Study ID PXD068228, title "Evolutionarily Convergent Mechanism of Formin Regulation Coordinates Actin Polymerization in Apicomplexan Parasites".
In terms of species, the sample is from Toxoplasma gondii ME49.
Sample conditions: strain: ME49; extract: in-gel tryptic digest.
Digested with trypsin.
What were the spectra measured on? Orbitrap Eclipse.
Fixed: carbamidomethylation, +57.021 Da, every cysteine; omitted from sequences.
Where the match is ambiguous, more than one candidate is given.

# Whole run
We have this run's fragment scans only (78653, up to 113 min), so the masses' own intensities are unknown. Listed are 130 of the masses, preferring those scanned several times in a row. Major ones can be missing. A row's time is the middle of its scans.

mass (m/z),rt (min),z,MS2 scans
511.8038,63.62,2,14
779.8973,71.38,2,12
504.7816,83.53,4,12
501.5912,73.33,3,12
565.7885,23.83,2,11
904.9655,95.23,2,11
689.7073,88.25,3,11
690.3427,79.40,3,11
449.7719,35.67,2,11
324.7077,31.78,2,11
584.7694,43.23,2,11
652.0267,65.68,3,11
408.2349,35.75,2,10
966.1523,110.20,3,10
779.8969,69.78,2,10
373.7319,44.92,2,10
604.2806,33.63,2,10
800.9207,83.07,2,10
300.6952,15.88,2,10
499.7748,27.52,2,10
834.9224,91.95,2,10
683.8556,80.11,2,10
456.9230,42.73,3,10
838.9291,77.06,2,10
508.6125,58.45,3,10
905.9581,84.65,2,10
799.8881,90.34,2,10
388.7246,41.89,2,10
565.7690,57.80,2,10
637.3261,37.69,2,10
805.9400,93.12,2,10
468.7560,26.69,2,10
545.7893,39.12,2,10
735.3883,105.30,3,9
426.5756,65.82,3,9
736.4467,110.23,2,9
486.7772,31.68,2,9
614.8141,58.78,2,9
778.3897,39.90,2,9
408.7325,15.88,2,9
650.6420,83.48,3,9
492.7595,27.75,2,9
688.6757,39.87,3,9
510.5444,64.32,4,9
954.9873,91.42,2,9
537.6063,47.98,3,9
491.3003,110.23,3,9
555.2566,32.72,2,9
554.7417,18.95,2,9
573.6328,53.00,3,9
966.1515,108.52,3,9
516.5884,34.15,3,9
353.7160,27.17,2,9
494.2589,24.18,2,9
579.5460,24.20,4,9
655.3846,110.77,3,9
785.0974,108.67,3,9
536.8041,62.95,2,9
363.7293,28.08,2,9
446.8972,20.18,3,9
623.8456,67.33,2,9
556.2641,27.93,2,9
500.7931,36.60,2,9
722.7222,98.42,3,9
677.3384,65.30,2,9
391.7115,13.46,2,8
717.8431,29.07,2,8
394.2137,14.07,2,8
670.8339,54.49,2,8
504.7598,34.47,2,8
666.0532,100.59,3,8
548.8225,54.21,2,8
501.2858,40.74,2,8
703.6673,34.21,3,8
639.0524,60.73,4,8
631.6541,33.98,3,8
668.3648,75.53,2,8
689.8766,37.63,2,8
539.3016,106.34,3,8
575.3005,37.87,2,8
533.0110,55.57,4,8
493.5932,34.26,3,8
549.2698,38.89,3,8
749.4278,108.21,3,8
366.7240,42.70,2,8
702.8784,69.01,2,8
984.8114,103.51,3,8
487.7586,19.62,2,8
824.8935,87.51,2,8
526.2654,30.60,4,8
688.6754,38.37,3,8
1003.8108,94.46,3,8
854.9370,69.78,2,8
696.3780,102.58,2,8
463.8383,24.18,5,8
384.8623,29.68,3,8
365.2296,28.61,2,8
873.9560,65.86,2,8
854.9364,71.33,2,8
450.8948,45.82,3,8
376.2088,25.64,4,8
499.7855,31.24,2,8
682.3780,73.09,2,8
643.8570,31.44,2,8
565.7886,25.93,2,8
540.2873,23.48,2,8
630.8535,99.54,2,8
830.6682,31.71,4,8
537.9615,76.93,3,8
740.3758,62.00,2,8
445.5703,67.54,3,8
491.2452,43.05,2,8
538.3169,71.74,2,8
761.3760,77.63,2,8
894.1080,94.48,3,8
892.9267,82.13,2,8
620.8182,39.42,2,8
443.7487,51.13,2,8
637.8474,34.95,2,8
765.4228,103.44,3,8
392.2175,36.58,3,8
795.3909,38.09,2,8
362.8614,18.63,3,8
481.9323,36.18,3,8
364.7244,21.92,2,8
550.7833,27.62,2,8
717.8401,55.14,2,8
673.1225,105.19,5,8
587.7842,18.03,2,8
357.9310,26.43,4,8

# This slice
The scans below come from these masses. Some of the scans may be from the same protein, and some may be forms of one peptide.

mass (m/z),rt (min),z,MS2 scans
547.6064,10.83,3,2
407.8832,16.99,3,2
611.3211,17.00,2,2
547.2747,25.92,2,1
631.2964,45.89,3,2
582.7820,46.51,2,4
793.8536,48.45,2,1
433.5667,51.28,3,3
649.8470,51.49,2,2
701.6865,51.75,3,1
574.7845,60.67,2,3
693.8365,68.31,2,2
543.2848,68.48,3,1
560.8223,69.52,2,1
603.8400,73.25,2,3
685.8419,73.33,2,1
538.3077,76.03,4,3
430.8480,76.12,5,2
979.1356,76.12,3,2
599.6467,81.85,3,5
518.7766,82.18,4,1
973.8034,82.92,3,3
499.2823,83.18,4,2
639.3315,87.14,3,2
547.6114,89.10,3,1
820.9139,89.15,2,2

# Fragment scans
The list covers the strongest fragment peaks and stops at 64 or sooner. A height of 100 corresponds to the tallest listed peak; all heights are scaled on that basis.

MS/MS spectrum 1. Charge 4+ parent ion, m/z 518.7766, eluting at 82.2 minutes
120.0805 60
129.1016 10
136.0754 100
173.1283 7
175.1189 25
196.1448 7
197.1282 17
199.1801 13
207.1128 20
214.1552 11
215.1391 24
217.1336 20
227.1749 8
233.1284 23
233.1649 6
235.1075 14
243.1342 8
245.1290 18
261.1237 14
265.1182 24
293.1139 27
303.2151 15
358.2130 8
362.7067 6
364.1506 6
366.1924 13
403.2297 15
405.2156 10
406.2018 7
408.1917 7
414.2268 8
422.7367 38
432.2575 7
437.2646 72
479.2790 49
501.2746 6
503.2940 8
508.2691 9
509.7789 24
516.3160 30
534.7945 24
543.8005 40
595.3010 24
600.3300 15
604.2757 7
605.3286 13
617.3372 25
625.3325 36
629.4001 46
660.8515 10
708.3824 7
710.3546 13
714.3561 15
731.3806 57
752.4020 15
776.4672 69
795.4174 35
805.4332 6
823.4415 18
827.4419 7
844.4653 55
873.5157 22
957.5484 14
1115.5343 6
Call: FKEISFAYEILNNAEKR
Match confidence: 99%
Fragment matches:
| m/z | ion |
|---|---|
| 120.08 | Imm-F |
| 136.08 | Imm-Y |
| 175.12 | y1 |
| 199.18 | internal-IL-CO |
| 207.11 | internal-SF-CO |
| 215.14 | internal-EI-CO |
| 227.17 | internal-IL |
| 235.11 | internal-SF |
| 243.13 | internal-EI |
| 265.12 | internal-YE-CO |
| 293.11 | internal-YE |
| 303.22 | y2 |
| 364.15 | internal-AYE |
| 366.19 | y6²⁺ |
| 405.22 | b3 |
| 414.23 | y7-NH3²⁺ |
| 422.74 | y7²⁺ |
| 432.26 | y3 |
| 479.28 | y8²⁺ |
| 501.27 | b4-NH3 |
| 503.29 | y4 |
| 534.79 | y9-H2O²⁺ |
| 543.80 | y9²⁺ |
| 605.33 | b5 |
| 617.34 | y5 |
| 625.33 | y10²⁺ |
| 660.85 | y11²⁺ |
| 714.36 | y6-NH3 |
| 731.38 | y6 |
| 752.40 | b6 |
| 805.43 | b7-H2O |
| 823.44 | b7 |
| 827.44 | y7-NH3 |
| 844.47 | y7 |
| 957.55 | y8 |
| 1115.53 | b9 |

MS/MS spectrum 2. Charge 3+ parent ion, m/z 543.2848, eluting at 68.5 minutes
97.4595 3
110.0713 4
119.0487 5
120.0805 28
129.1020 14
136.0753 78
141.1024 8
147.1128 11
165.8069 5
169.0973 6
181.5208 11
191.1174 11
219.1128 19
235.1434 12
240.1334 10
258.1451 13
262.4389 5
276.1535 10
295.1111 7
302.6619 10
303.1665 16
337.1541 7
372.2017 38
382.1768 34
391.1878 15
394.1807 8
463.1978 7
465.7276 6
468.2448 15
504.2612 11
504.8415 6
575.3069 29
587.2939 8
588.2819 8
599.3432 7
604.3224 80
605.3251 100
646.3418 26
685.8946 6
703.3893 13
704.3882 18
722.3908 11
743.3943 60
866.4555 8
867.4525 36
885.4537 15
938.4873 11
Call: IKFM(ox)VSYPAALDEK
Match confidence: 99%
Fragment matches:
| m/z | ion |
|---|---|
| 120.08 | Imm-F |
| 129.10 | y1-H2O |
| 136.08 | Imm-Y |
| 141.10 | internal-PA-CO |
| 147.11 | y1 |
| 169.10 | internal-PA |
| 240.13 | internal-PAA |
| 258.15 | y2-H2O |
| 276.15 | y2 |
| 295.11 | internal-FM(ox) |
| 372.20 | y7²⁺ |
| 391.19 | y3 |
| 394.18 | internal-FM(ox)V |
| 468.24 | internal-PAALD |
| 504.26 | y4 |
| 575.31 | y5 |
| 646.34 | y6 |
| 704.39 | b6-H2O |
| 722.39 | b6 |
| 743.39 | y7 |
| 867.45 | b7-H2O |
| 885.45 | b7 |

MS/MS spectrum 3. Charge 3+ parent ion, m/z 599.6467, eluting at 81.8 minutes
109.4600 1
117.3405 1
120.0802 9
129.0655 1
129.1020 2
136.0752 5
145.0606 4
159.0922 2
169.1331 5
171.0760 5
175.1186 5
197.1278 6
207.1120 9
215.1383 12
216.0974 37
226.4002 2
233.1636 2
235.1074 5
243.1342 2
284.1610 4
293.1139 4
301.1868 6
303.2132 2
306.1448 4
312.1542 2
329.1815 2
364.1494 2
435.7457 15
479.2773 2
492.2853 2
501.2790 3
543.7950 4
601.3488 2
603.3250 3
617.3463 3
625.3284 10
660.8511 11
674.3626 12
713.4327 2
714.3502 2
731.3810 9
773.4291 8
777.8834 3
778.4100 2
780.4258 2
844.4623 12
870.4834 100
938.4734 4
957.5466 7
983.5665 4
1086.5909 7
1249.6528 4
Relative to scan 1, the neutral mass is about 275.16 Da lighter. Recurring here: that scan's y2, y6, y7, y8, y8²⁺, y9²⁺, y10²⁺ and y11²⁺.
Call: EISFAYEILNNAEKR
Match confidence: 99%
Fragment matches:
| m/z | ion |
|---|---|
| 120.08 | Imm-F |
| 136.08 | Imm-Y |
| 175.12 | y1 |
| 215.14 | a2 |
| 243.13 | b2 |
| 303.21 | y2 |
| 306.14 | internal-SFA |
| 312.15 | b3-H2O |
| 329.18 | internal-AEK |
| 364.15 | internal-AYE |
| 479.28 | y8²⁺ |
| 543.80 | y9²⁺ |
| 625.33 | y10²⁺ |
| 660.85 | y11²⁺ |
| 714.35 | y6-NH3 |
| 731.38 | y6 |
| 844.46 | y7 |
| 957.55 | y8 |
| 1086.59 | y9 |
| 1249.65 | y10 |

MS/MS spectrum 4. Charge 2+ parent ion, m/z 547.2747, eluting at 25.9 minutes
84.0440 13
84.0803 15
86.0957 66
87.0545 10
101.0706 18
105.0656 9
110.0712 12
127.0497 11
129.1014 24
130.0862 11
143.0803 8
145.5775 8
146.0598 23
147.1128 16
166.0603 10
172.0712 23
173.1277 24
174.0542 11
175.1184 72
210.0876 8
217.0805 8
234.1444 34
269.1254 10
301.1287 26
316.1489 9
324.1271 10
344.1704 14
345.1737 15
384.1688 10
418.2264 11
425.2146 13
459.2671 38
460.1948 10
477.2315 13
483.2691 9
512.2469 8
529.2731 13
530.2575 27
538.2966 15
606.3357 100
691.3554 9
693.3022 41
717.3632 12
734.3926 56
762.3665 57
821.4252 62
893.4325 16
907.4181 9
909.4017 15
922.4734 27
Call: GNTSQFGNLR
Match confidence: 99%
Fragment matches:
| m/z | ion |
|---|---|
| 84.04 | Imm-Q-NH3 |
| 86.10 | Imm-L/I |
| 87.05 | Imm-N |
| 101.07 | Imm-Q |
| 172.07 | b2 |
| 175.12 | y1 |
| 459.27 | y4 |
| 606.34 | y5 |
| 717.36 | y6-NH3 |
| 734.39 | y6 |
| 821.43 | y7 |
| 922.47 | y8 |

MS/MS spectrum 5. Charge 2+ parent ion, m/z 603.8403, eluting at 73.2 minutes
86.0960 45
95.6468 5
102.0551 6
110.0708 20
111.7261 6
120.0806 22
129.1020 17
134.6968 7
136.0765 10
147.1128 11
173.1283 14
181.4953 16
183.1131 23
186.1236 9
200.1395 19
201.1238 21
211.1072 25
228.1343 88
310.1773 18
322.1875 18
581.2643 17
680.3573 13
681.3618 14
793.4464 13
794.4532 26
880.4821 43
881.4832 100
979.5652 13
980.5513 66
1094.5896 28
Call: LNVSLEQLYK
Match confidence: 99%
Fragment matches:
| m/z | ion |
|---|---|
| 86.10 | Imm-L/I |
| 102.06 | Imm-E |
| 129.10 | y1-H2O |
| 136.08 | Imm-Y |
| 147.11 | y1 |
| 173.13 | internal-SL-CO |
| 183.11 | internal-SL-H2O |
| 200.14 | a2 |
| 201.12 | internal-SL |
| 211.11 | b2-NH3 |
| 228.13 | b2 |
| 310.18 | y2 |
| 680.36 | y5 |
| 793.45 | y6 |
| 880.48 | y7 |

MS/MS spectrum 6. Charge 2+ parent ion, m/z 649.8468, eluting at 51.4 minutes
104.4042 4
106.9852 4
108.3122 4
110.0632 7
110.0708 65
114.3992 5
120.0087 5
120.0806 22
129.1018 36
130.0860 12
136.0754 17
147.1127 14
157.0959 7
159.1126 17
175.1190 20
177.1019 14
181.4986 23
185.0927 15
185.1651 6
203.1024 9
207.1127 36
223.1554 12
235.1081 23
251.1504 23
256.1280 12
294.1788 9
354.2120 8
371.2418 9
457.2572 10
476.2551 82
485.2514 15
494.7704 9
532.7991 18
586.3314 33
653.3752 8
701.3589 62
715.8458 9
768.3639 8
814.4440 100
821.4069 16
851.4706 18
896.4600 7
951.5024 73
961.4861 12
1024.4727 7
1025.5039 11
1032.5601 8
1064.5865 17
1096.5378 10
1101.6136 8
Call: SFIHLDNTPVR
Match confidence: 99%
Fragment matches:
| m/z | ion |
|---|---|
| 110.07 | Imm-H |
| 120.08 | Imm-F |
| 175.12 | y1 |
| 207.11 | a2 |
| 223.16 | internal-IH-CO |
| 235.11 | b2 |
| 251.15 | internal-IH |
| 354.21 | y3-NH3 |
| 371.24 | y3 |
| 457.26 | a4 |
| 476.26 | y8²⁺ |
| 485.25 | b4 |
| 532.80 | y9²⁺ |
| 586.33 | y5 |
| 701.36 | y6 |
| 814.44 | y7 |
| 951.50 | y8 |
| 1025.50 | b9 |
| 1064.59 | y9 |
Another precursor seems to contribute: RVPAEVAQHLPDEGM(ox)KPSDFVEK (4+, m/z 649.58): y1 147.11, y7 821.41, b8 851.47, y9 1096.54, b10 1101.61

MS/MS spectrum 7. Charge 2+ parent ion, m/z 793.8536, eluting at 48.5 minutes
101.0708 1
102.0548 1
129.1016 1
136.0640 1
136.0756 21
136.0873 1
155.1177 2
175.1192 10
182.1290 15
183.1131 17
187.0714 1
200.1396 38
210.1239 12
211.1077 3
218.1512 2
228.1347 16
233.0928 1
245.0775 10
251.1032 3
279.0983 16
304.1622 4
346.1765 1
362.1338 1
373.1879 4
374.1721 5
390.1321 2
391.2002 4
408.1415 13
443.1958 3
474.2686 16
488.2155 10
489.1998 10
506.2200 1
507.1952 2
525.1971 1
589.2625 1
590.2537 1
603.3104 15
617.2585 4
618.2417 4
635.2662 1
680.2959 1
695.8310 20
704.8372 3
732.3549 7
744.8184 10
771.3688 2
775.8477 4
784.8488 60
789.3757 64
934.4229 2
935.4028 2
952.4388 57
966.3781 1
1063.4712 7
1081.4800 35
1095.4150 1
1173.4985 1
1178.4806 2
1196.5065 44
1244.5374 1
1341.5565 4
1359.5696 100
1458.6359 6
Call: QVYDEYGEEGLER
Match confidence: 99%
Fragment matches:
| m/z | ion |
|---|---|
| 101.07 | a1 |
| 102.05 | Imm-E |
| 136.08 | Imm-Y |
| 175.12 | y1 |
| 187.07 | internal-GE |
| 200.14 | a2 |
| 210.12 | b2-H2O |
| 211.11 | b2-NH3 |
| 228.13 | b2 |
| 245.08 | internal-DE |
| 251.10 | internal-YD-CO |
| 279.10 | internal-YD |
| 304.16 | y2 |
| 373.19 | b3-H2O |
| 374.17 | b3-NH3 |
| 390.13 | internal-YDE-H2O |
| 391.20 | b3 |
| 408.14 | internal-YDE |
| 474.27 | y4 |
| 488.22 | b4-H2O |
| 489.20 | b4-NH3 |
| 506.22 | b4 |
| 603.31 | y5 |
| 617.26 | b5-H2O |
| 618.24 | b5-NH3 |
| 635.27 | b5 |
| 680.30 | y11²⁺ |
| 732.35 | y6 |
| 771.37 | y7-H2O |
| 784.85 | precursor-H2O²⁺ |
| 789.38 | y7 |
| 934.42 | y8-H2O |
| 935.40 | y8-NH3 |
| 952.44 | y8 |
| 966.38 | b8-H2O |
| 1063.47 | y9-H2O |
| 1081.48 | y9 |
| 1196.51 | y10 |
| 1341.56 | y11-H2O |
| 1359.57 | y11 |
| 1458.64 | y12 |

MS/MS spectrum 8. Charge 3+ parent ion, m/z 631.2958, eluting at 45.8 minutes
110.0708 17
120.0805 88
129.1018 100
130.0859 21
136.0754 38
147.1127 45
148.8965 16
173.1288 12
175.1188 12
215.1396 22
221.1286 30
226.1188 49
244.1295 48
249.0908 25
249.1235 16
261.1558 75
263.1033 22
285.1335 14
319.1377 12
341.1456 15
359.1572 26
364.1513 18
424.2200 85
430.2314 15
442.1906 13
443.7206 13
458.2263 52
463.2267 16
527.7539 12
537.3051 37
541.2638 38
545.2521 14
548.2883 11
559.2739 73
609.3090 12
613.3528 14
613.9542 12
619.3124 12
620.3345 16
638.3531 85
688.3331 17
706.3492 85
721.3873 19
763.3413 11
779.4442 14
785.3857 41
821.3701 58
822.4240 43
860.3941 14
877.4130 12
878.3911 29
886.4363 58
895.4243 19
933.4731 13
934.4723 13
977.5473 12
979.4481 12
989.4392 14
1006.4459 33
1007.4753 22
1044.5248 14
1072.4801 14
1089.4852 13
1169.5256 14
Call: KDDVTFDGQTM(ox)TLYNK
Match confidence: 99%
Fragment matches:
| m/z | ion |
|---|---|
| 120.08 | Imm-F |
| 129.10 | y1-H2O |
| 130.09 | y1-NH3 |
| 136.08 | Imm-Y |
| 147.11 | y1 |
| 215.14 | internal-TL |
| 221.13 | internal-TF-CO |
| 226.12 | b2-H2O |
| 244.13 | b2 |
| 249.09 | internal-TM(ox) |
| 249.12 | internal-TF |
| 261.16 | y2 |
| 263.10 | internal-FD |
| 341.15 | b3-H2O |
| 359.16 | b3 |
| 364.15 | internal-TFD |
| 424.22 | y3 |
| 430.23 | a4 |
| 443.72 | y7²⁺ |
| 458.23 | b4 |
| 463.23 | internal-TM(ox)TL |
| 527.75 | y9-NH3²⁺ |
| 537.31 | y4 |
| 541.26 | b5-H2O |
| 545.25 | b10-H2O²⁺ |
| 559.27 | b5 |
| 638.35 | y5 |
| 688.33 | b6-H2O |
| 706.35 | b6 |
| 721.39 | y6-CH4SO |
| 785.39 | y6 |
| 821.37 | b7 |
| 878.39 | b8 |
| 886.44 | y7 |
| 1006.45 | b9 |
| 1089.49 | b10-H2O |
| 1169.53 | y10-NH3 |

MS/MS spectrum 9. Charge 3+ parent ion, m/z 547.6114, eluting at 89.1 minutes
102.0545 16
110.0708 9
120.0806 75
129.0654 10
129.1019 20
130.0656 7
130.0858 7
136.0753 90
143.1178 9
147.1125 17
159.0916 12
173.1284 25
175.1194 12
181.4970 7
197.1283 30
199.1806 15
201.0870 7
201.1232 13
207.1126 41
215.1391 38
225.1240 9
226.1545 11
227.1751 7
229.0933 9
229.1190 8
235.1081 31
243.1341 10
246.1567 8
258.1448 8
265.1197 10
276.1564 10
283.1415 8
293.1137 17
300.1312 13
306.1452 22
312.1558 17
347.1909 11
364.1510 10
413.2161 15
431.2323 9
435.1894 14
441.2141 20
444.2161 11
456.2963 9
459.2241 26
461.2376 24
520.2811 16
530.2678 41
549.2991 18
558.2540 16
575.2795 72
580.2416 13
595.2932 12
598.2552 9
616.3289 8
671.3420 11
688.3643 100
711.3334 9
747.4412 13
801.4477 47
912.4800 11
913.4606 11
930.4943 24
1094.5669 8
Against scan 3, this peptide measures about 156.11 Da lighter. Shared peaks include scan 3's b2. Shifted by that mass: scan 3's y2 to 147.11 (y1 here), y6 to 575.28 (y5 here), y7 to 688.36 (y6 here), y8 to 801.45 (y7 here), y9 to 930.49 (y8 here).
Call: EISFAYEILNNAEK
Match confidence: 99%
Fragment matches:
| m/z | ion |
|---|---|
| 102.05 | a1 |
| 120.08 | Imm-F |
| 129.10 | y1-H2O |
| 130.07 | y2-NH3²⁺ |
| 130.09 | y1-NH3 |
| 136.08 | Imm-Y |
| 147.11 | y1 |
| 173.13 | internal-IS-CO |
| 199.18 | internal-IL-CO |
| 201.09 | internal-AE |
| 201.12 | internal-IS |
| 207.11 | internal-SF-CO |
| 215.14 | a2 |
| 225.12 | b2-H2O |
| 227.18 | internal-IL |
| 229.09 | internal-NN |
| 235.11 | internal-SF |
| 243.13 | b2 |
| 258.14 | y2-H2O |
| 265.12 | internal-YE-CO |
| 276.16 | y2 |
| 293.11 | internal-YE |
| 300.13 | internal-NNA |
| 306.15 | internal-SFA |
| 312.16 | b3-H2O |
| 347.19 | y3 |
| 364.15 | internal-AYE |
| 413.22 | internal-LNNA |
| 444.22 | y4-NH3 |
| 459.22 | b4-H2O |
| 461.24 | y4 |
| 530.27 | b5-H2O |
| 558.25 | y5-NH3 |
| 575.28 | y5 |
| 671.34 | y6-NH3 |
| 688.36 | y6 |
| 711.33 | b6 |
| 801.45 | y7 |
| 912.48 | y8-H2O |
| 913.46 | y8-NH3 |
| 930.49 | y8 |

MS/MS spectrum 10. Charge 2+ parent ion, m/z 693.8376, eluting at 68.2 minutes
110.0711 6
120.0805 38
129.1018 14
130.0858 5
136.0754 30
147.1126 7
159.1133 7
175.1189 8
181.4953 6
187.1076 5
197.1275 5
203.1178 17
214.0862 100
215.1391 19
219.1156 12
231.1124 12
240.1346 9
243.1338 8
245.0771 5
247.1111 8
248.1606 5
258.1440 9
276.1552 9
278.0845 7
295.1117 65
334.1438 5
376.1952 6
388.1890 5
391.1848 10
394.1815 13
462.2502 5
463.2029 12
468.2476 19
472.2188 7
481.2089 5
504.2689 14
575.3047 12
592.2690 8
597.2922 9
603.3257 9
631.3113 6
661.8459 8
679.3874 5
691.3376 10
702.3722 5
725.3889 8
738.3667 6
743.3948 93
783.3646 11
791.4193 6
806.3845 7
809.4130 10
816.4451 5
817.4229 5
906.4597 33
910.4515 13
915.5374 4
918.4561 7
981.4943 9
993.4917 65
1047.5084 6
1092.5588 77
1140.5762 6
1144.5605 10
Relative to scan 2, the neutral mass is about 241.17 Da lighter. The peaks in common include scan 2's y1, y2, y3, y4, y5 and y7. Moved by the same mass: scan 2's b6 to 481.21 (b4 here).
Call: FM(ox)VSYPAALDEK
Match confidence: 99%
Fragment matches:
| m/z | ion |
|---|---|
| 120.08 | Imm-F |
| 129.10 | y1-H2O |
| 130.09 | y1-NH3 |
| 136.08 | Imm-Y |
| 147.11 | y1 |
| 159.11 | internal-VS-CO |
| 187.11 | internal-VS |
| 219.12 | internal-M(ox)V-CO |
| 231.11 | b2-CH4SO |
| 240.13 | internal-PAA |
| 245.08 | internal-DE |
| 247.11 | internal-M(ox)V |
| 258.14 | y2-H2O |
| 276.16 | y2 |
| 295.11 | b2 |
| 334.14 | internal-M(ox)VS |
| 391.18 | y3 |
| 394.18 | b3 |
| 463.20 | b4-H2O |
| 468.25 | internal-PAALD |
| 481.21 | b4 |
| 504.27 | y4 |
| 575.30 | y5 |
| 597.29 | internal-PAALDE |
| 725.39 | y7-H2O |
| 743.39 | y7 |
| 906.46 | y8 |
| 993.49 | y9 |
| 1092.56 | y10 |

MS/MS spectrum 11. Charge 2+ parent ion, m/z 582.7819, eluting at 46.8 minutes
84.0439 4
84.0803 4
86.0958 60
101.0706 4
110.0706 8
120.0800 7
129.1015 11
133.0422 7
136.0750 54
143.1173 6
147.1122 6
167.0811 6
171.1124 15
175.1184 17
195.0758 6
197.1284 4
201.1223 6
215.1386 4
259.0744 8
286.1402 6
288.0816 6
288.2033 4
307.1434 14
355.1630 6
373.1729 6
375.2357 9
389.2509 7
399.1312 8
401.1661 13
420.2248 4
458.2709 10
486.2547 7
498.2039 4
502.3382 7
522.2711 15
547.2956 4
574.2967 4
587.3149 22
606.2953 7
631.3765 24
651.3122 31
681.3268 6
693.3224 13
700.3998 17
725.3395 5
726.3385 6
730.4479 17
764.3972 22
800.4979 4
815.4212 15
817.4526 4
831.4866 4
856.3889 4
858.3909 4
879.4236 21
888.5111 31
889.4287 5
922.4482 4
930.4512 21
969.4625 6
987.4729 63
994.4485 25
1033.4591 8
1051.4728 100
Call: IGDDLEM(ox)SIR
Match confidence: 99%
Fragment matches:
| m/z | ion |
|---|---|
| 84.04 | Imm-E-H2O |
| 86.10 | Imm-L/I |
| 143.12 | a2 |
| 171.11 | b2 |
| 175.12 | y1 |
| 201.12 | internal-SI |
| 286.14 | b3 |
| 288.08 | internal-GDD |
| 288.20 | y2 |
| 373.17 | a4 |
| 375.24 | y3 |
| 401.17 | b4 |
| 458.27 | y4-CH4SO |
| 522.27 | y4 |
| 587.31 | y5-CH4SO |
| 651.31 | y5 |
| 700.40 | y6-CH4SO |
| 764.40 | y6 |
| 815.42 | y7-CH4SO |
| 879.42 | y7 |
| 930.45 | y8-CH4SO |
| 987.47 | y9-CH4SO |
| 994.45 | y8 |
| 1033.46 | y9-H2O |
| 1051.47 | y9 |

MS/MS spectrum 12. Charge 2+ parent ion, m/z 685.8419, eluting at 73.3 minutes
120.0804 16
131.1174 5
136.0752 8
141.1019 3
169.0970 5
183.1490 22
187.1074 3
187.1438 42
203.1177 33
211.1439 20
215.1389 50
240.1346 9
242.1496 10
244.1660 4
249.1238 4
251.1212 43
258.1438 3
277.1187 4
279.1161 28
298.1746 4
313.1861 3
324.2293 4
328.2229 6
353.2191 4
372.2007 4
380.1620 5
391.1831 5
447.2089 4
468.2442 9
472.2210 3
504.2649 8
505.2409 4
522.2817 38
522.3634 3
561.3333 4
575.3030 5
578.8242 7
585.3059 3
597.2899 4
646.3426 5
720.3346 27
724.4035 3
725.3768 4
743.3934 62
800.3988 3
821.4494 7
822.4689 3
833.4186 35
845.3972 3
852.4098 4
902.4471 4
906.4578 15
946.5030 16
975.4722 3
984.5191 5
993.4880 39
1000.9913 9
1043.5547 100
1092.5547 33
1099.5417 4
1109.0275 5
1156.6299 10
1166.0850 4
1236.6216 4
Against scan 10, the neutral mass is about 15.99 Da lighter. Recurring here: scan 10's y3, y4, y5, y7, y8, y9 and y10. Moved by the same mass: that scan's b2 to 279.12.
Call: FMVSYPAALDEK
Match confidence: 90%
Fragment matches:
| m/z | ion |
|---|---|
| 120.08 | Imm-F |
| 136.08 | Imm-Y |
| 240.13 | internal-PAA |
| 251.12 | a2 |
| 258.14 | y2-H2O |
| 279.12 | b2 |
| 353.22 | internal-PAAL |
| 372.20 | y7²⁺ |
| 391.18 | y3 |
| 447.21 | b4-H2O |
| 468.24 | internal-PAALD |
| 504.26 | y4 |
| 575.30 | y5 |
| 597.29 | internal-PAALDE |
| 646.34 | y6 |
| 725.38 | y7-H2O |
| 743.39 | y7 |
| 906.46 | y8 |
| 975.47 | y9-H2O |
| 993.49 | y9 |
| 1092.55 | y10 |

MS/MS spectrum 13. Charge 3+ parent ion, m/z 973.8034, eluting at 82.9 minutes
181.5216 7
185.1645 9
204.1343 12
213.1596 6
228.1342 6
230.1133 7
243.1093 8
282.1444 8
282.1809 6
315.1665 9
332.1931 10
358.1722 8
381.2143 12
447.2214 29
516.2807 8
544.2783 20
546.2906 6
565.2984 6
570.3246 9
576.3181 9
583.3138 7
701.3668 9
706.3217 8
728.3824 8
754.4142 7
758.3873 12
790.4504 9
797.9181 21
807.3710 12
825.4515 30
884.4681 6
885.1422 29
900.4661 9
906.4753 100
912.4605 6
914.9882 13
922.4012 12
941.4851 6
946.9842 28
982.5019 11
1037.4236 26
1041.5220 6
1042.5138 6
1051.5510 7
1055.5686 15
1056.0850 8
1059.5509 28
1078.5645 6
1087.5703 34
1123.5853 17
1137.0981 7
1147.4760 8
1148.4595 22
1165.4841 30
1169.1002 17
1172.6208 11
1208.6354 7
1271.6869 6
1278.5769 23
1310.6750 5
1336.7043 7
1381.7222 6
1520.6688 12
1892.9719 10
Call: VITQQMGPGFIVQNQIQDDTCVDQGK
Match confidence: 99%
Fragment matches:
| m/z | ion |
|---|---|
| 185.16 | a2 |
| 204.13 | y2 |
| 213.16 | b2 |
| 315.17 | y3-NH3 |
| 332.19 | y3 |
| 358.17 | internal-TQQ |
| 447.22 | y4 |
| 546.29 | y5 |
| 570.32 | b5 |
| 701.37 | b6 |
| 706.32 | y6 |
| 758.39 | b7 |
| 807.37 | y7 |
| 884.47 | a9 |
| 912.46 | b9 |
| 922.40 | y8 |
| 1037.42 | y9 |
| 1041.52 | b10-H2O |
| 1042.51 | b10-NH3 |
| 1147.48 | y10-H2O |
| 1148.46 | y10-NH3 |
| 1165.48 | y10 |
| 1172.62 | b11 |
| 1271.69 | b12 |
| 1278.58 | y11 |
| 1381.72 | b13-H2O |
| 1520.67 | y13 |

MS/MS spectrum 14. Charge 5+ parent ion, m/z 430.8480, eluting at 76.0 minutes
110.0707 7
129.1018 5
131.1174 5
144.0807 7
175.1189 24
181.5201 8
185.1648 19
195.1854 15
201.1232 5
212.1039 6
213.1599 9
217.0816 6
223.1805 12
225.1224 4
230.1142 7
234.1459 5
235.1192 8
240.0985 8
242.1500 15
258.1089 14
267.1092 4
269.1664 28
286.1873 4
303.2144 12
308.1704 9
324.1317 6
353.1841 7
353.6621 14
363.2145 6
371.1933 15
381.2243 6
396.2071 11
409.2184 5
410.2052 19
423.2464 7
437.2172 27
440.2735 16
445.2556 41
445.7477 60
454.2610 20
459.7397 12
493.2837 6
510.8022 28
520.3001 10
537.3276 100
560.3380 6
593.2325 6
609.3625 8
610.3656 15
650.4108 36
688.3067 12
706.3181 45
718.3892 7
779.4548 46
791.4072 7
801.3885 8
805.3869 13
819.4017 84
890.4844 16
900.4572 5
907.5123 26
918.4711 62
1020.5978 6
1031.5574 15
Call: LGHEPGDLVLVIQELPHKR
Match confidence: 99%
Fragment matches:
| m/z | ion |
|---|---|
| 110.07 | Imm-H |
| 175.12 | y1 |
| 185.16 | internal-LV-CO |
| 213.16 | internal-LV |
| 230.11 | internal-QE-CO |
| 235.12 | internal-PH |
| 240.10 | internal-QE-H2O |
| 242.15 | internal-IQ |
| 258.11 | internal-QE |
| 267.11 | internal-HE |
| 269.17 | y4²⁺ |
| 286.19 | y2-NH3 |
| 303.21 | y2 |
| 308.17 | b3 |
| 324.13 | internal-GHE |
| 353.18 | internal-IQE-H2O |
| 353.66 | b7²⁺ |
| 363.21 | internal-PHK |
| 371.19 | internal-IQE |
| 381.22 | y6-H2O²⁺ |
| 409.22 | a4 |
| 410.21 | b8²⁺ |
| 423.25 | y3-NH3 |
| 437.22 | b4 |
| 440.27 | y3 |
| 445.26 | y7-H2O²⁺ |
| 445.75 | y7-NH3²⁺ |
| 454.26 | y7²⁺ |
| 459.74 | b9²⁺ |
| 510.80 | y8²⁺ |
| 520.30 | y4-NH3 |
| 537.33 | y4 |
| 560.34 | y9²⁺ |
| 650.41 | y5 |
| 688.31 | b7-H2O |
| 706.32 | b7 |
| 779.45 | y6 |
| 791.41 | a8 |
| 801.39 | b8-H2O |
| 819.40 | b8 |
| 890.48 | y7-NH3 |
| 900.46 | b9-H2O |
| 907.51 | y7 |
| 918.47 | b9 |
| 1020.60 | y8 |
| 1031.56 | b10 |

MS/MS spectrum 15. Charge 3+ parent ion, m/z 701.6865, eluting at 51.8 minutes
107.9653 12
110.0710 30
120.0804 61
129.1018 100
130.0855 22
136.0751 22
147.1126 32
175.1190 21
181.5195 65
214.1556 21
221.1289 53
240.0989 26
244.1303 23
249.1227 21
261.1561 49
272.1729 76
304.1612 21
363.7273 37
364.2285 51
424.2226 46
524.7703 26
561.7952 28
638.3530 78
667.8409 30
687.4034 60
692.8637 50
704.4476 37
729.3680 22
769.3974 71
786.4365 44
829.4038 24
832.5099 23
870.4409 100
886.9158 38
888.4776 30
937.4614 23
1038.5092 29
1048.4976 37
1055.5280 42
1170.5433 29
Relative to scan 8, this peptide measures about 211.17 Da heavier. Shared peaks include scan 8's y1, y2, y3 and y5.
Call: VKKDDVTFDGQTMTLYNK
Match confidence: 99%
Fragment matches:
| m/z | ion |
|---|---|
| 120.08 | Imm-F |
| 129.10 | y1-H2O |
| 130.09 | y1-NH3 |
| 136.08 | Imm-Y |
| 147.11 | y1 |
| 221.13 | internal-TF-CO |
| 244.13 | y2-NH3 |
| 249.12 | internal-TF |
| 261.16 | y2 |
| 424.22 | y3 |
| 524.77 | b9²⁺ |
| 638.35 | y5 |
| 667.84 | b12²⁺ |
| 769.40 | y6 |
| 786.44 | b7 |
| 870.44 | y7 |
| 1038.51 | y9-NH3 |
| 1055.53 | y9 |
| 1170.54 | y10 |
Another precursor seems to contribute: LLQHLVQQQQSNPAASITK (3+, m/z 702.06): y7 687.40, b6 704.45, b7 832.51, y9 888.48

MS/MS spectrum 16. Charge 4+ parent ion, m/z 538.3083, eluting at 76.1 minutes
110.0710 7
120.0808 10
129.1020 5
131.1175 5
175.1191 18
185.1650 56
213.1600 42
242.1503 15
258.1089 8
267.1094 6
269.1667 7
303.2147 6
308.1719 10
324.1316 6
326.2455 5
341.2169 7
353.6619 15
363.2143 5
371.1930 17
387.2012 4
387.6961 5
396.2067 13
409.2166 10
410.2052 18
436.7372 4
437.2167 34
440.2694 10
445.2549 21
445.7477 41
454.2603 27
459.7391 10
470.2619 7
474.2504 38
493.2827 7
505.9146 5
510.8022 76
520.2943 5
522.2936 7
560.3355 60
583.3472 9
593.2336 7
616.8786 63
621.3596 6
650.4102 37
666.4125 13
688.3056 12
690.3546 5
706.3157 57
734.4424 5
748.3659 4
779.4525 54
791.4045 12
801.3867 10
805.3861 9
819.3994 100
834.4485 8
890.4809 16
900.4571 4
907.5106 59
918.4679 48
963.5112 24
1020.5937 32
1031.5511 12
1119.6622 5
The same neutral mass as scan 14, at another charge and at about the same time. The peaks in common include that scan's y4²⁺, y5, y6, y7, y7²⁺, y8, y8²⁺ and y9²⁺.
Call: LGHEPGDLVLVIQELPHKR
Match confidence: 99%
Fragment matches:
| m/z | ion |
|---|---|
| 110.07 | Imm-H |
| 175.12 | y1 |
| 185.17 | internal-LV-CO |
| 213.16 | internal-LV |
| 242.15 | internal-IQ |
| 258.11 | internal-QE |
| 267.11 | internal-HE |
| 269.17 | y4²⁺ |
| 303.21 | y2 |
| 308.17 | b3 |
| 324.13 | internal-GHE |
| 326.25 | internal-LVL |
| 341.22 | internal-VIQ |
| 353.66 | b7²⁺ |
| 363.21 | internal-PHK |
| 371.19 | internal-IQE |
| 409.22 | a4 |
| 410.21 | b8²⁺ |
| 437.22 | b4 |
| 440.27 | y3 |
| 445.25 | y7-H2O²⁺ |
| 445.75 | y7-NH3²⁺ |
| 454.26 | y7²⁺ |
| 459.74 | b9²⁺ |
| 470.26 | internal-VIQE |
| 510.80 | y8²⁺ |
| 520.29 | y4-NH3 |
| 560.34 | y9²⁺ |
| 616.88 | y10²⁺ |
| 650.41 | y5 |
| 666.41 | y11²⁺ |
| 688.31 | b7-H2O |
| 706.32 | b7 |
| 779.45 | y6 |
| 791.40 | a8 |
| 801.39 | b8-H2O |
| 819.40 | b8 |
| 890.48 | y7-NH3 |
| 900.46 | b9-H2O |
| 907.51 | y7 |
| 918.47 | b9 |
| 1020.59 | y8 |
| 1031.55 | b10 |
| 1119.66 | y9 |

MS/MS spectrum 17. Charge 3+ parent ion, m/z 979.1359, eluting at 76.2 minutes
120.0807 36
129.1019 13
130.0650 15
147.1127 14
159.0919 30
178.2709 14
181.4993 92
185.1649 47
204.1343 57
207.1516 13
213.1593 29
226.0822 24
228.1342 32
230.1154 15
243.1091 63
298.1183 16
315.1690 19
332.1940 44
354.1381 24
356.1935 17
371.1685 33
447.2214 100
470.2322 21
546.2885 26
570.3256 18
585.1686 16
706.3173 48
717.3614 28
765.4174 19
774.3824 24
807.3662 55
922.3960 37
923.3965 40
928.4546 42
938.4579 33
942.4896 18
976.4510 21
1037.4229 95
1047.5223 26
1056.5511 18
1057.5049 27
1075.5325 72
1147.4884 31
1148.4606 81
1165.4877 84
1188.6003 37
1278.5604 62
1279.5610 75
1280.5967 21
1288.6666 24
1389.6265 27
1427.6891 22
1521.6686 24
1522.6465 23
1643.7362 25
Relative to scan 13, this peptide measures about 16.00 Da heavier. Recurring here: that scan's y4, y5, y6, y7, y8, y9, y10 and y11. Moved by the same mass: scan 13's b6 to 717.36, b7 to 774.38, b9 to 928.45, b11 to 1188.60.
Call: VITQQM(ox)GPGFIVQNQIQDDTCVDQGK
Match confidence: 99%
Fragment matches:
| m/z | ion |
|---|---|
| 120.08 | Imm-F |
| 129.10 | y1-H2O |
| 147.11 | y1 |
| 185.16 | a2 |
| 204.13 | y2 |
| 213.16 | b2 |
| 228.13 | internal-VQ |
| 230.12 | internal-TQ |
| 243.11 | internal-QN |
| 315.17 | y3-NH3 |
| 332.19 | y3 |
| 356.19 | internal-NQI |
| 371.17 | internal-QNQ |
| 447.22 | y4 |
| 546.29 | y5 |
| 570.33 | b5 |
| 706.32 | y6 |
| 717.36 | b6 |
| 774.38 | b7 |
| 807.37 | y7 |
| 922.40 | y8 |
| 923.40 | y8 isotope |
| 928.45 | b9 |
| 1037.42 | y9 |
| 1057.50 | b10-H2O |
| 1075.53 | b10 |
| 1148.46 | y10-NH3 |
| 1165.49 | y10 |
| 1188.60 | b11 |
| 1278.56 | y11 |
| 1279.56 | y11 isotope |

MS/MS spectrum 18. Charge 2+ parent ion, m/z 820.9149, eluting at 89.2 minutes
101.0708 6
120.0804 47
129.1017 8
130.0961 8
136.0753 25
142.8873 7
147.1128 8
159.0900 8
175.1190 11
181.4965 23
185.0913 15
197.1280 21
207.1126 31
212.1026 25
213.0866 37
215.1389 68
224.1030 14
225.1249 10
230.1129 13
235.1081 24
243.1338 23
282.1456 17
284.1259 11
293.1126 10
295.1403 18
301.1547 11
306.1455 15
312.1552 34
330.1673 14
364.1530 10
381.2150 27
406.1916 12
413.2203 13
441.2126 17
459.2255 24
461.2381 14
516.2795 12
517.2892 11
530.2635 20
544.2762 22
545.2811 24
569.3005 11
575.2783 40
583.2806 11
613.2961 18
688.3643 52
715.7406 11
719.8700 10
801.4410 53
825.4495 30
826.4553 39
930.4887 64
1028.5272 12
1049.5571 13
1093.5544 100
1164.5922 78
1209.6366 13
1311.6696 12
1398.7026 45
Same neutral mass as scan 9, in a different charge state and at about the same time. Shared peaks include scan 9's b2, y1, y4, y5, y6, y7 and y8.
Call: EISFAYEILNNAEK
Match confidence: 99%
Fragment matches:
| m/z | ion |
|---|---|
| 120.08 | Imm-F |
| 129.10 | y1-H2O |
| 136.08 | Imm-Y |
| 147.11 | y1 |
| 207.11 | internal-SF-CO |
| 215.14 | a2 |
| 225.12 | b2-H2O |
| 235.11 | internal-SF |
| 243.13 | b2 |
| 293.11 | internal-YE |
| 306.15 | internal-SFA |
| 312.16 | b3-H2O |
| 330.17 | b3 |
| 364.15 | internal-AYE |
| 459.23 | b4-H2O |
| 461.24 | y4 |
| 530.26 | b5-H2O |
| 575.28 | y5 |
| 688.36 | y6 |
| 801.44 | y7 |
| 930.49 | y8 |
| 1093.55 | y9 |
| 1164.59 | y10 |
| 1311.67 | y11 |
| 1398.70 | y12 |

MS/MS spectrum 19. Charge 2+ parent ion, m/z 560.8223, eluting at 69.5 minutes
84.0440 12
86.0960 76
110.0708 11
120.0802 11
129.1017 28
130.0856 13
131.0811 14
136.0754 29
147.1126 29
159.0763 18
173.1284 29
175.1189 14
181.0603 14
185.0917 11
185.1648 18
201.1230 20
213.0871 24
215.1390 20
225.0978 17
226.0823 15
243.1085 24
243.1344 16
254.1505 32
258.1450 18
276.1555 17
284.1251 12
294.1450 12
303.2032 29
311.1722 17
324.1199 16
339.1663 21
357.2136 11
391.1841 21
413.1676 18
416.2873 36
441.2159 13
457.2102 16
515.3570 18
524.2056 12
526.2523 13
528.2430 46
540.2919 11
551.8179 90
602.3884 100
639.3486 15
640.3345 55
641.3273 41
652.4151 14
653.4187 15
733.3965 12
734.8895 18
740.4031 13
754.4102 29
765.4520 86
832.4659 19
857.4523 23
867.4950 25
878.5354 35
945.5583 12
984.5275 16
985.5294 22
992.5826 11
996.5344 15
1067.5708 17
Call: QNLYSVLGVK
Match confidence: 99%
Fragment matches:
| m/z | ion |
|---|---|
| 84.04 | Imm-Q-NH3 |
| 86.10 | Imm-L/I |
| 129.10 | y1-H2O |
| 130.09 | y1-NH3 |
| 136.08 | Imm-Y |
| 147.11 | y1 |
| 225.10 | b2-H2O |
| 226.08 | b2-NH3 |
| 243.11 | b2 |
| 303.20 | y3 |
| 339.17 | b3-NH3 |
| 357.21 | internal-SVLG |
| 416.29 | y4 |
| 515.36 | y5 |
| 551.82 | precursor-H2O²⁺ |
| 602.39 | y6 |
| 765.45 | y7 |
| 857.45 | b8-H2O |
| 878.54 | y8 |
| 992.58 | y9 |
Another precursor seems to contribute: ASLEPDAELLLHDEK (3+, m/z 560.62): b2 159.08, y2 276.16, y3 391.18, y4 528.24, y5 641.33, y6 754.41, y7 867.50, y8 996.53, y9 1067.57

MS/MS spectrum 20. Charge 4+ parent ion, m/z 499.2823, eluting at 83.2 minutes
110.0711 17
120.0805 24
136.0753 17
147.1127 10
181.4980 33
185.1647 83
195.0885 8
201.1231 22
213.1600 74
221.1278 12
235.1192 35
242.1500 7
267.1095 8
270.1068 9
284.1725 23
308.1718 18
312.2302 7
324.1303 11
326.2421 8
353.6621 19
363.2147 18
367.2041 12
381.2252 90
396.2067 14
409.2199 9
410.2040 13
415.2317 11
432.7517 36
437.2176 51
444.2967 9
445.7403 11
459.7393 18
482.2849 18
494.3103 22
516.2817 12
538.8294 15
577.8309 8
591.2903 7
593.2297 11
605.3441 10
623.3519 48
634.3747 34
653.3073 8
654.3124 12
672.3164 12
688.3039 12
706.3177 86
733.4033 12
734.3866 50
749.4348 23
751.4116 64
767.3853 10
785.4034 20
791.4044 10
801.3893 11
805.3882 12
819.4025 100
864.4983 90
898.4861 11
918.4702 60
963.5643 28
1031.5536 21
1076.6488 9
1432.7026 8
Compared with scan 14, the neutral mass is about 156.10 Da lighter. Shared peaks include that scan's b4, b7, b7²⁺, b8, b8²⁺, b9, b9²⁺ and b10. Shifted by that mass: scan 14's y2 to 147.11 (y1 here), y3 to 284.17 (y2 here), y4 to 381.23 (y3 here), y5 to 494.31 (y4 here), y6 to 623.35 (y5 here).
Call: LGHEPGDLVLVIQELPHK
Match confidence: 99%
Fragment matches:
| m/z | ion |
|---|---|
| 110.07 | Imm-H |
| 147.11 | y1 |
| 185.16 | internal-LV-CO |
| 195.09 | internal-GH |
| 213.16 | internal-LV |
| 235.12 | internal-PH |
| 242.15 | internal-IQ |
| 267.11 | internal-HE |
| 270.11 | internal-PGD |
| 284.17 | y2 |
| 308.17 | b3 |
| 312.23 | internal-VLV |
| 324.13 | internal-GHE |
| 326.24 | internal-LVL |
| 353.66 | b7²⁺ |
| 363.21 | y3-H2O |
| 367.20 | y6-H2O²⁺ |
| 381.23 | y3 |
| 409.22 | a4 |
| 410.20 | b8²⁺ |
| 432.75 | y7²⁺ |
| 437.22 | b4 |
| 459.74 | b9²⁺ |
| 482.28 | y8²⁺ |
| 494.31 | y4 |
| 516.28 | b10²⁺ |
| 538.83 | y9²⁺ |
| 591.29 | b6 |
| 605.34 | y5-H2O |
| 623.35 | y5 |
| 688.30 | b7-H2O |
| 706.32 | b7 |
| 733.40 | y6-H2O |
| 734.39 | y6-NH3 |
| 751.41 | y6 |
| 791.40 | a8 |
| 801.39 | b8-H2O |
| 819.40 | b8 |
| 864.50 | y7 |
| 918.47 | b9 |
| 963.56 | y8 |
| 1031.55 | b10 |
| 1076.65 | y9 |

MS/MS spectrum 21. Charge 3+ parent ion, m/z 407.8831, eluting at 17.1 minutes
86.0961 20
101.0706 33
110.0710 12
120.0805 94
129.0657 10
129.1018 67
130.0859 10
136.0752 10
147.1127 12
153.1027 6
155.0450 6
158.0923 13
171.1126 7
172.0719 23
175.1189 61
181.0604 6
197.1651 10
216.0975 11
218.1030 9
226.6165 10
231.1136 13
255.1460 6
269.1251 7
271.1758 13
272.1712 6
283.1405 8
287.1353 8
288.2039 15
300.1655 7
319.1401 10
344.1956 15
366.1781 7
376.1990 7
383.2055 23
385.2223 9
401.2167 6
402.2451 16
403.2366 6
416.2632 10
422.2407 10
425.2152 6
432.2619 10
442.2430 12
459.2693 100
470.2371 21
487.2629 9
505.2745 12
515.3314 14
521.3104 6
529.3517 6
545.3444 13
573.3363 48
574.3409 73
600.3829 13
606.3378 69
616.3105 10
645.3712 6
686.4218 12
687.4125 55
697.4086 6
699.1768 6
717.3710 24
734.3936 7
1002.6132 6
Compared with scan 4, this peptide measures about 128.09 Da heavier. Shared peaks include scan 4's y1, y4, y5 and y6. Moved by the same mass: that scan's b2 to 300.17 (b3 here).
Call: KGNTSQFGNLR
Match confidence: 99%
Fragment matches:
| m/z | ion |
|---|---|
| 86.10 | Imm-L/I |
| 101.07 | Imm-Q |
| 120.08 | Imm-F |
| 158.09 | y1-NH3 |
| 172.07 | internal-GN |
| 175.12 | y1 |
| 216.10 | internal-NT |
| 271.18 | y2-NH3 |
| 272.17 | a3 |
| 283.14 | b3-NH3 |
| 288.20 | y2 |
| 300.17 | b3 |
| 319.14 | internal-FGN |
| 383.21 | b4-H2O |
| 385.22 | y3-NH3 |
| 401.22 | b4 |
| 402.25 | y3 |
| 442.24 | y4-NH3 |
| 459.27 | y4 |
| 470.24 | b5-H2O |
| 606.34 | y5 |
| 616.31 | b6 |
| 717.37 | y6-NH3 |
| 734.39 | y6 |

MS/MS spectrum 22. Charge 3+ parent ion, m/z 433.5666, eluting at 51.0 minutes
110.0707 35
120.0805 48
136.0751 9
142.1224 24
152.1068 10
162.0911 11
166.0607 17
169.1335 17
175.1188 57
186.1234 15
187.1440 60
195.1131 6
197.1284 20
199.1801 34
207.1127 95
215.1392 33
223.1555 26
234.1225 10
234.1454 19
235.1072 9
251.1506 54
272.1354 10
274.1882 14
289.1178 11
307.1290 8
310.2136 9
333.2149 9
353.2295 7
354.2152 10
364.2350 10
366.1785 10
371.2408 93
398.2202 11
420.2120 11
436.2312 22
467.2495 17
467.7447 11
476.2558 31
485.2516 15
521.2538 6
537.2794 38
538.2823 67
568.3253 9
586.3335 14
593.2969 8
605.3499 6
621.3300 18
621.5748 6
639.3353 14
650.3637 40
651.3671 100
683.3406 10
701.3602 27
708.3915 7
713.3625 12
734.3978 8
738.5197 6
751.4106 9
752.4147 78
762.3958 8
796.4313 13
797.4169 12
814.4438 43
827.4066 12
The same neutral mass as scan 6, in a different charge state and at about the same time. Shared peaks include that scan's b2, b4, y1, y3, y5, y6, y7 and y8²⁺.
Call: SFIHLDNTPVR
Match confidence: 99%
Fragment matches:
| m/z | ion |
|---|---|
| 110.07 | Imm-H |
| 120.08 | Imm-F |
| 169.13 | internal-PV-CO |
| 175.12 | y1 |
| 186.12 | y3²⁺ |
| 197.13 | internal-PV |
| 207.11 | a2 |
| 223.16 | internal-IH-CO |
| 234.12 | b4-H2O²⁺ |
| 235.11 | b2 |
| 251.15 | internal-IH |
| 274.19 | y2 |
| 353.23 | y3-H2O |
| 354.22 | y3-NH3 |
| 364.24 | internal-IHL |
| 366.18 | internal-HLD |
| 371.24 | y3 |
| 398.22 | internal-FIH |
| 467.25 | y8-H2O²⁺ |
| 467.74 | y8-NH3²⁺ |
| 476.26 | y8²⁺ |
| 485.25 | b4 |
| 568.33 | y5-H2O |
| 586.33 | y5 |
| 701.36 | y6 |
| 713.36 | b6 |
| 796.43 | y7-H2O |
| 797.42 | y7-NH3 |
| 814.44 | y7 |
| 827.41 | b7 |

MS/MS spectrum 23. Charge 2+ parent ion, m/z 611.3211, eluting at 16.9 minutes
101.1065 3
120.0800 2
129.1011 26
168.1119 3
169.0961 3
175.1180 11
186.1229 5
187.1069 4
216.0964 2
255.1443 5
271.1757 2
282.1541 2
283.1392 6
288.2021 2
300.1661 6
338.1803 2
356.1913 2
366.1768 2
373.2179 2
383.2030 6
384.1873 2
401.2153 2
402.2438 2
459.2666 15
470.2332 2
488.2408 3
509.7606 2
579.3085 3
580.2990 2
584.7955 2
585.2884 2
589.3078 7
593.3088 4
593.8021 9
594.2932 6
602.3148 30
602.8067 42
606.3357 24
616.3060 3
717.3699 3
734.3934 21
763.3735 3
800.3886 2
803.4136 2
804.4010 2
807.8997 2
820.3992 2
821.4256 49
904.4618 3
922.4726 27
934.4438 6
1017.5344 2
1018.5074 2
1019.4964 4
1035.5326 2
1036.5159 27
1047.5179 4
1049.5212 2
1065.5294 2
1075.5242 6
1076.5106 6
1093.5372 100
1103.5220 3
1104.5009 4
The same neutral mass as scan 21, in a different charge state and at about the same time. Recurring here: scan 21's b4, b6, y1, y2, y3, y4, y5 and y6.
Call: KGNTSQFGNLR
Match confidence: 99%
Fragment matches:
| m/z | ion |
|---|---|
| 101.11 | a1 |
| 120.08 | Imm-F |
| 168.11 | b2-H2O |
| 169.10 | b2-NH3 |
| 175.12 | y1 |
| 186.12 | b2 |
| 216.10 | internal-NT |
| 271.18 | y2-NH3 |
| 282.15 | b3-H2O |
| 283.14 | b3-NH3 |
| 288.20 | y2 |
| 300.17 | b3 |
| 373.22 | a4 |
| 383.20 | b4-H2O |
| 384.19 | b4-NH3 |
| 401.22 | b4 |
| 402.24 | y3 |
| 459.27 | y4 |
| 470.23 | b5-H2O |
| 488.24 | b5 |
| 509.76 | y9-H2O²⁺ |
| 589.31 | y5-NH3 |
| 602.31 | precursor-H2O²⁺ |
| 602.81 | precursor-NH3²⁺ |
| 606.34 | y5 |
| 616.31 | b6 |
| 717.37 | y6-NH3 |
| 734.39 | y6 |
| 763.37 | b7 |
| 803.41 | y7-H2O |
| 804.40 | y7-NH3 |
| 820.40 | b8 |
| 821.43 | y7 |
| 904.46 | y8-H2O |
| 922.47 | y8 |
| 934.44 | b9 |
| 1018.51 | y9-H2O |
| 1019.50 | y9-NH3 |
| 1036.52 | y9 |
| 1047.52 | b10 |
| 1075.52 | y10-H2O |
| 1076.51 | y10-NH3 |
| 1093.54 | y10 |

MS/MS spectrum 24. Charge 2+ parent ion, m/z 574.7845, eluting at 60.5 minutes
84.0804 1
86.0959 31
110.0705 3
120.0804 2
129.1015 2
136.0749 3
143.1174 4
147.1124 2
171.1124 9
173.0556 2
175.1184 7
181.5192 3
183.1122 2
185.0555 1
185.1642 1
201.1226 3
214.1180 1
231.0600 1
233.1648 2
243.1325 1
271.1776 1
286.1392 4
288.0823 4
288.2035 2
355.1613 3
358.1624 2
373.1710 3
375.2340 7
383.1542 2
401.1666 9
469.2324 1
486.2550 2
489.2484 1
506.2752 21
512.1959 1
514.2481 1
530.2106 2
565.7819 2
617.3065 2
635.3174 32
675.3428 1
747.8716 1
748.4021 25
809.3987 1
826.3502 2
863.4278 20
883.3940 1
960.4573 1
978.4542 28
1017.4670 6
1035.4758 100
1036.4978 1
Relative to scan 11, the neutral mass is about 15.99 Da lighter. The peaks in common include that scan's b2, b3, b4, y1, y2 and y3. Moved by the same mass: that scan's y4 to 506.28, y5 to 635.32, y6 to 748.40, y7 to 863.43, y8 to 978.45.
Call: IGDDLEMSIR
Match confidence: 99%
Fragment matches:
| m/z | ion |
|---|---|
| 86.10 | Imm-L/I |
| 143.12 | a2 |
| 171.11 | b2 |
| 173.06 | internal-GD |
| 175.12 | y1 |
| 183.11 | internal-SI-H2O |
| 201.12 | internal-SI |
| 231.06 | internal-DD |
| 243.13 | internal-LE |
| 271.18 | y2-NH3 |
| 286.14 | b3 |
| 288.08 | internal-GDD |
| 288.20 | y2 |
| 358.16 | internal-DLE |
| 373.17 | a4 |
| 375.23 | y3 |
| 383.15 | b4-H2O |
| 401.17 | b4 |
| 486.26 | a5 |
| 489.25 | y4-NH3 |
| 506.28 | y4 |
| 514.25 | b5 |
| 565.78 | precursor-H2O²⁺ |
| 617.31 | y5-H2O |
| 635.32 | y5 |
| 748.40 | y6 |
| 863.43 | y7 |
| 978.45 | y8 |
| 1017.47 | y9-H2O |
| 1035.48 | y9 |

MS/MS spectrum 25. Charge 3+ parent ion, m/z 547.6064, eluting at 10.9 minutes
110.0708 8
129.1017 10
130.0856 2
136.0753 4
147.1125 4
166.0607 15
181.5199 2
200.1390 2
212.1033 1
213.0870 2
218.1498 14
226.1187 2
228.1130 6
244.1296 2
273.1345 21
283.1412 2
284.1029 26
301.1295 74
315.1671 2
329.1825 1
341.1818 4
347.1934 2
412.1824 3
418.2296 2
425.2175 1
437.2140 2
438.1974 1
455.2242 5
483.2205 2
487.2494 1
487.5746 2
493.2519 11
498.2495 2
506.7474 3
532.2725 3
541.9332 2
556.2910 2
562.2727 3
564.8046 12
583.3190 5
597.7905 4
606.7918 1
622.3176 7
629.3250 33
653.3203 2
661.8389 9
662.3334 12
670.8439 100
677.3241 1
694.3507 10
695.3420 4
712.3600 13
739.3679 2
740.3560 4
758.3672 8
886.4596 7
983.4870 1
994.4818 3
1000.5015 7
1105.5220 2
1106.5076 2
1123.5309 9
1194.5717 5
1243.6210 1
Call: YHPDKNKEPNAEAK
Match confidence: 99%
Fragment matches:
| m/z | ion |
|---|---|
| 110.07 | Imm-H |
| 129.10 | y1-H2O |
| 130.09 | y1-NH3 |
| 136.08 | Imm-Y |
| 147.11 | y1 |
| 200.14 | y2-H2O |
| 212.10 | internal-PN |
| 213.09 | internal-PD |
| 218.15 | y2 |
| 244.13 | internal-DK |
| 273.13 | a2 |
| 283.14 | internal-PNA |
| 301.13 | b2 |
| 315.17 | y6²⁺ |
| 329.18 | y3-H2O |
| 341.18 | internal-PDK |
| 347.19 | y3 |
| 412.18 | internal-EPNA |
| 418.23 | y4 |
| 455.22 | internal-PDKN |
| 483.22 | internal-PNAEA |
| 493.25 | y13³⁺ |
| 506.75 | b8²⁺ |
| 532.27 | y5 |
| 541.93 | precursor-NH3³⁺ |
| 556.29 | y10-NH3²⁺ |
| 564.80 | y10²⁺ |
| 583.32 | internal-PDKNK |
| 622.32 | y11²⁺ |
| 629.33 | y6 |
| 661.84 | y12-H2O²⁺ |
| 662.33 | y12-NH3²⁺ |
| 670.84 | y12²⁺ |
| 712.36 | internal-PDKNKE |
| 739.37 | y13²⁺ |
| 740.36 | y7-H2O |
| 758.37 | y7 |
| 886.46 | y8 |
| 983.49 | y9-NH3 |
| 994.48 | b8-H2O |
| 1000.50 | y9 |
| 1243.62 | y11 |

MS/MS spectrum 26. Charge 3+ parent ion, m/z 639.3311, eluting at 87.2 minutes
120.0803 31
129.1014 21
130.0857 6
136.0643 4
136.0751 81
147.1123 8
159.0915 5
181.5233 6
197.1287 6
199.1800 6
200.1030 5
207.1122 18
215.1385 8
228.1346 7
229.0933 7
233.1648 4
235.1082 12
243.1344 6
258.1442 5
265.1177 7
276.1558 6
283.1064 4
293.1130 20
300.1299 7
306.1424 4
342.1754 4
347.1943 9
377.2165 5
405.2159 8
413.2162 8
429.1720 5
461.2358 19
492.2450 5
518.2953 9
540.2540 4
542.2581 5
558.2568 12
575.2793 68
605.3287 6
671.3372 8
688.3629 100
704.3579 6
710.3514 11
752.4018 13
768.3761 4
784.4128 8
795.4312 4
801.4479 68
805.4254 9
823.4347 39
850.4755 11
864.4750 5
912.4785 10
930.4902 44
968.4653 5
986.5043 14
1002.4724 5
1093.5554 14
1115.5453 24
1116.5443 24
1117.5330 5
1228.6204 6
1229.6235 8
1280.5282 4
Relative to scan 1, the neutral mass is about 156.11 Da lighter. Recurring here: scan 1's b3, b5, b6, b7 and b9. Shifted by that mass: scan 1's y2 to 147.11 (y1 here), y3 to 276.16 (y2 here), y4 to 347.19 (y3 here), y5 to 461.24 (y4 here), y6 to 575.28 (y5 here).
Call: FKEISFAYEILNNAEK
Match confidence: 99%
Fragment matches:
| m/z | ion |
|---|---|
| 120.08 | Imm-F |
| 129.10 | y1-H2O |
| 130.09 | y1-NH3 |
| 136.08 | Imm-Y |
| 147.11 | y1 |
| 207.11 | internal-SF-CO |
| 215.14 | internal-EI-CO |
| 228.13 | internal-LN |
| 229.09 | internal-NN |
| 235.11 | internal-SF |
| 243.13 | internal-EI |
| 258.14 | y2-H2O |
| 265.12 | internal-YE-CO |
| 276.16 | y2 |
| 293.11 | internal-YE |
| 300.13 | internal-NNA |
| 306.14 | internal-SFA |
| 342.18 | internal-LNN |
| 347.19 | y3 |
| 377.22 | a3 |
| 405.22 | b3 |
| 413.22 | internal-LNNA |
| 429.17 | internal-NNAE |
| 461.24 | y4 |
| 518.30 | b4 |
| 558.26 | y5-NH3 |
| 575.28 | y5 |
| 605.33 | b5 |
| 671.34 | y6-NH3 |
| 688.36 | y6 |
| 752.40 | b6 |
| 784.41 | y7-NH3 |
| 801.45 | y7 |
| 805.43 | b7-H2O |
| 823.43 | b7 |
| 912.48 | y8-H2O |
| 930.49 | y8 |
| 986.50 | b8 |
| 1093.56 | y9 |
| 1115.55 | b9 |
| 1116.54 | b9 isotope |
| 1228.62 | b10 |
| 1229.62 | b10 isotope |

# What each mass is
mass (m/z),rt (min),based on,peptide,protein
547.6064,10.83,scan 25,YHPDKNKEPNAEAK,"DnaJ protein, putative (A0A125YTQ1)"
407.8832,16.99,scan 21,KGNTSQFGNLR,"DnaJ protein, putative (A0A125YTQ1)"
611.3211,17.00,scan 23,KGNTSQFGNLR,"DnaJ protein, putative (A0A125YTQ1)"
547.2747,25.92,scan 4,GNTSQFGNLR,"DnaJ protein, putative (A0A125YTQ1)"
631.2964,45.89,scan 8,KDDVTFDGQTM(ox)TLYNK,"DnaJ protein, putative (A0A125YTQ1)"
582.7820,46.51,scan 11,IGDDLEM(ox)SIR,"DnaJ protein, putative (A0A125YTQ1)"
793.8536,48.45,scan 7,QVYDEYGEEGLER,"DnaJ protein, putative (A0A125YTQ1)"
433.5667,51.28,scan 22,SFIHLDNTPVR,"DnaJ protein, putative (A0A125YTQ1)"
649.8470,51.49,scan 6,SFIHLDNTPVR,"DnaJ protein, putative (A0A125YTQ1)"
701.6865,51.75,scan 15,VKKDDVTFDGQTMTLYNK,"DnaJ protein, putative (A0A125YTQ1)"
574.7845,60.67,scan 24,IGDDLEMSIR,"DnaJ protein, putative (A0A125YTQ1)"
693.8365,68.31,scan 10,FM(ox)VSYPAALDEK,"DnaJ protein, putative (A0A125YTQ1)"
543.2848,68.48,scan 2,IKFM(ox)VSYPAALDEK,"DnaJ protein, putative (A0A125YTQ1)"
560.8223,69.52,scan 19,QNLYSVLGVK,"DnaJ protein, putative (A0A125YTQ1)"
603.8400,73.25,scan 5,LNVSLEQLYK,"DnaJ protein, putative (A0A125YTQ1)"
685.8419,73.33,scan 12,FMVSYPAALDEK,"DnaJ protein, putative (A0A125YTQ1)"
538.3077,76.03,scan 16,LGHEPGDLVLVIQELPHKR,"DnaJ protein, putative (A0A125YTQ1)"
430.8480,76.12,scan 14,LGHEPGDLVLVIQELPHKR,"DnaJ protein, putative (A0A125YTQ1)"
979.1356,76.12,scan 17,VITQQM(ox)GPGFIVQNQIQDDTCVDQGK,"DnaJ protein, putative (A0A125YTQ1)"
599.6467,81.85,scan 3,EISFAYEILNNAEKR,"DnaJ protein, putative (A0A125YTQ1)"
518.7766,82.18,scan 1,FKEISFAYEILNNAEKR,"DnaJ protein, putative (A0A125YTQ1)"
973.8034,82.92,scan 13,VITQQMGPGFIVQNQIQDDTCVDQGK,"DnaJ protein, putative (A0A125YTQ1)"
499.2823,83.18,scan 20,LGHEPGDLVLVIQELPHK,"DnaJ protein, putative (A0A125YTQ1)"
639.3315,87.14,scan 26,FKEISFAYEILNNAEK,"DnaJ protein, putative (A0A125YTQ1)"
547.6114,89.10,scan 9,EISFAYEILNNAEK,"DnaJ protein, putative (A0A125YTQ1)"
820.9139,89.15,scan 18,EISFAYEILNNAEK,"DnaJ protein, putative (A0A125YTQ1)"

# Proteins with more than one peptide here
- Scans 1, 2, 3, 4, 5, 6, 7, 8, 9, 10, 11, 12, 13, 14, 15, 16, 17, 18, 19, 20, 21, 22, 23, 24, 25 and 26: 19 peptides of DnaJ protein, putative (TGME49_258390, A0A125YTQ1). These scans cover residues 49-58, 77-120, 161-170, 204-229, 274-292, 296-305, 318-346 and 351-375 of its 397 residues.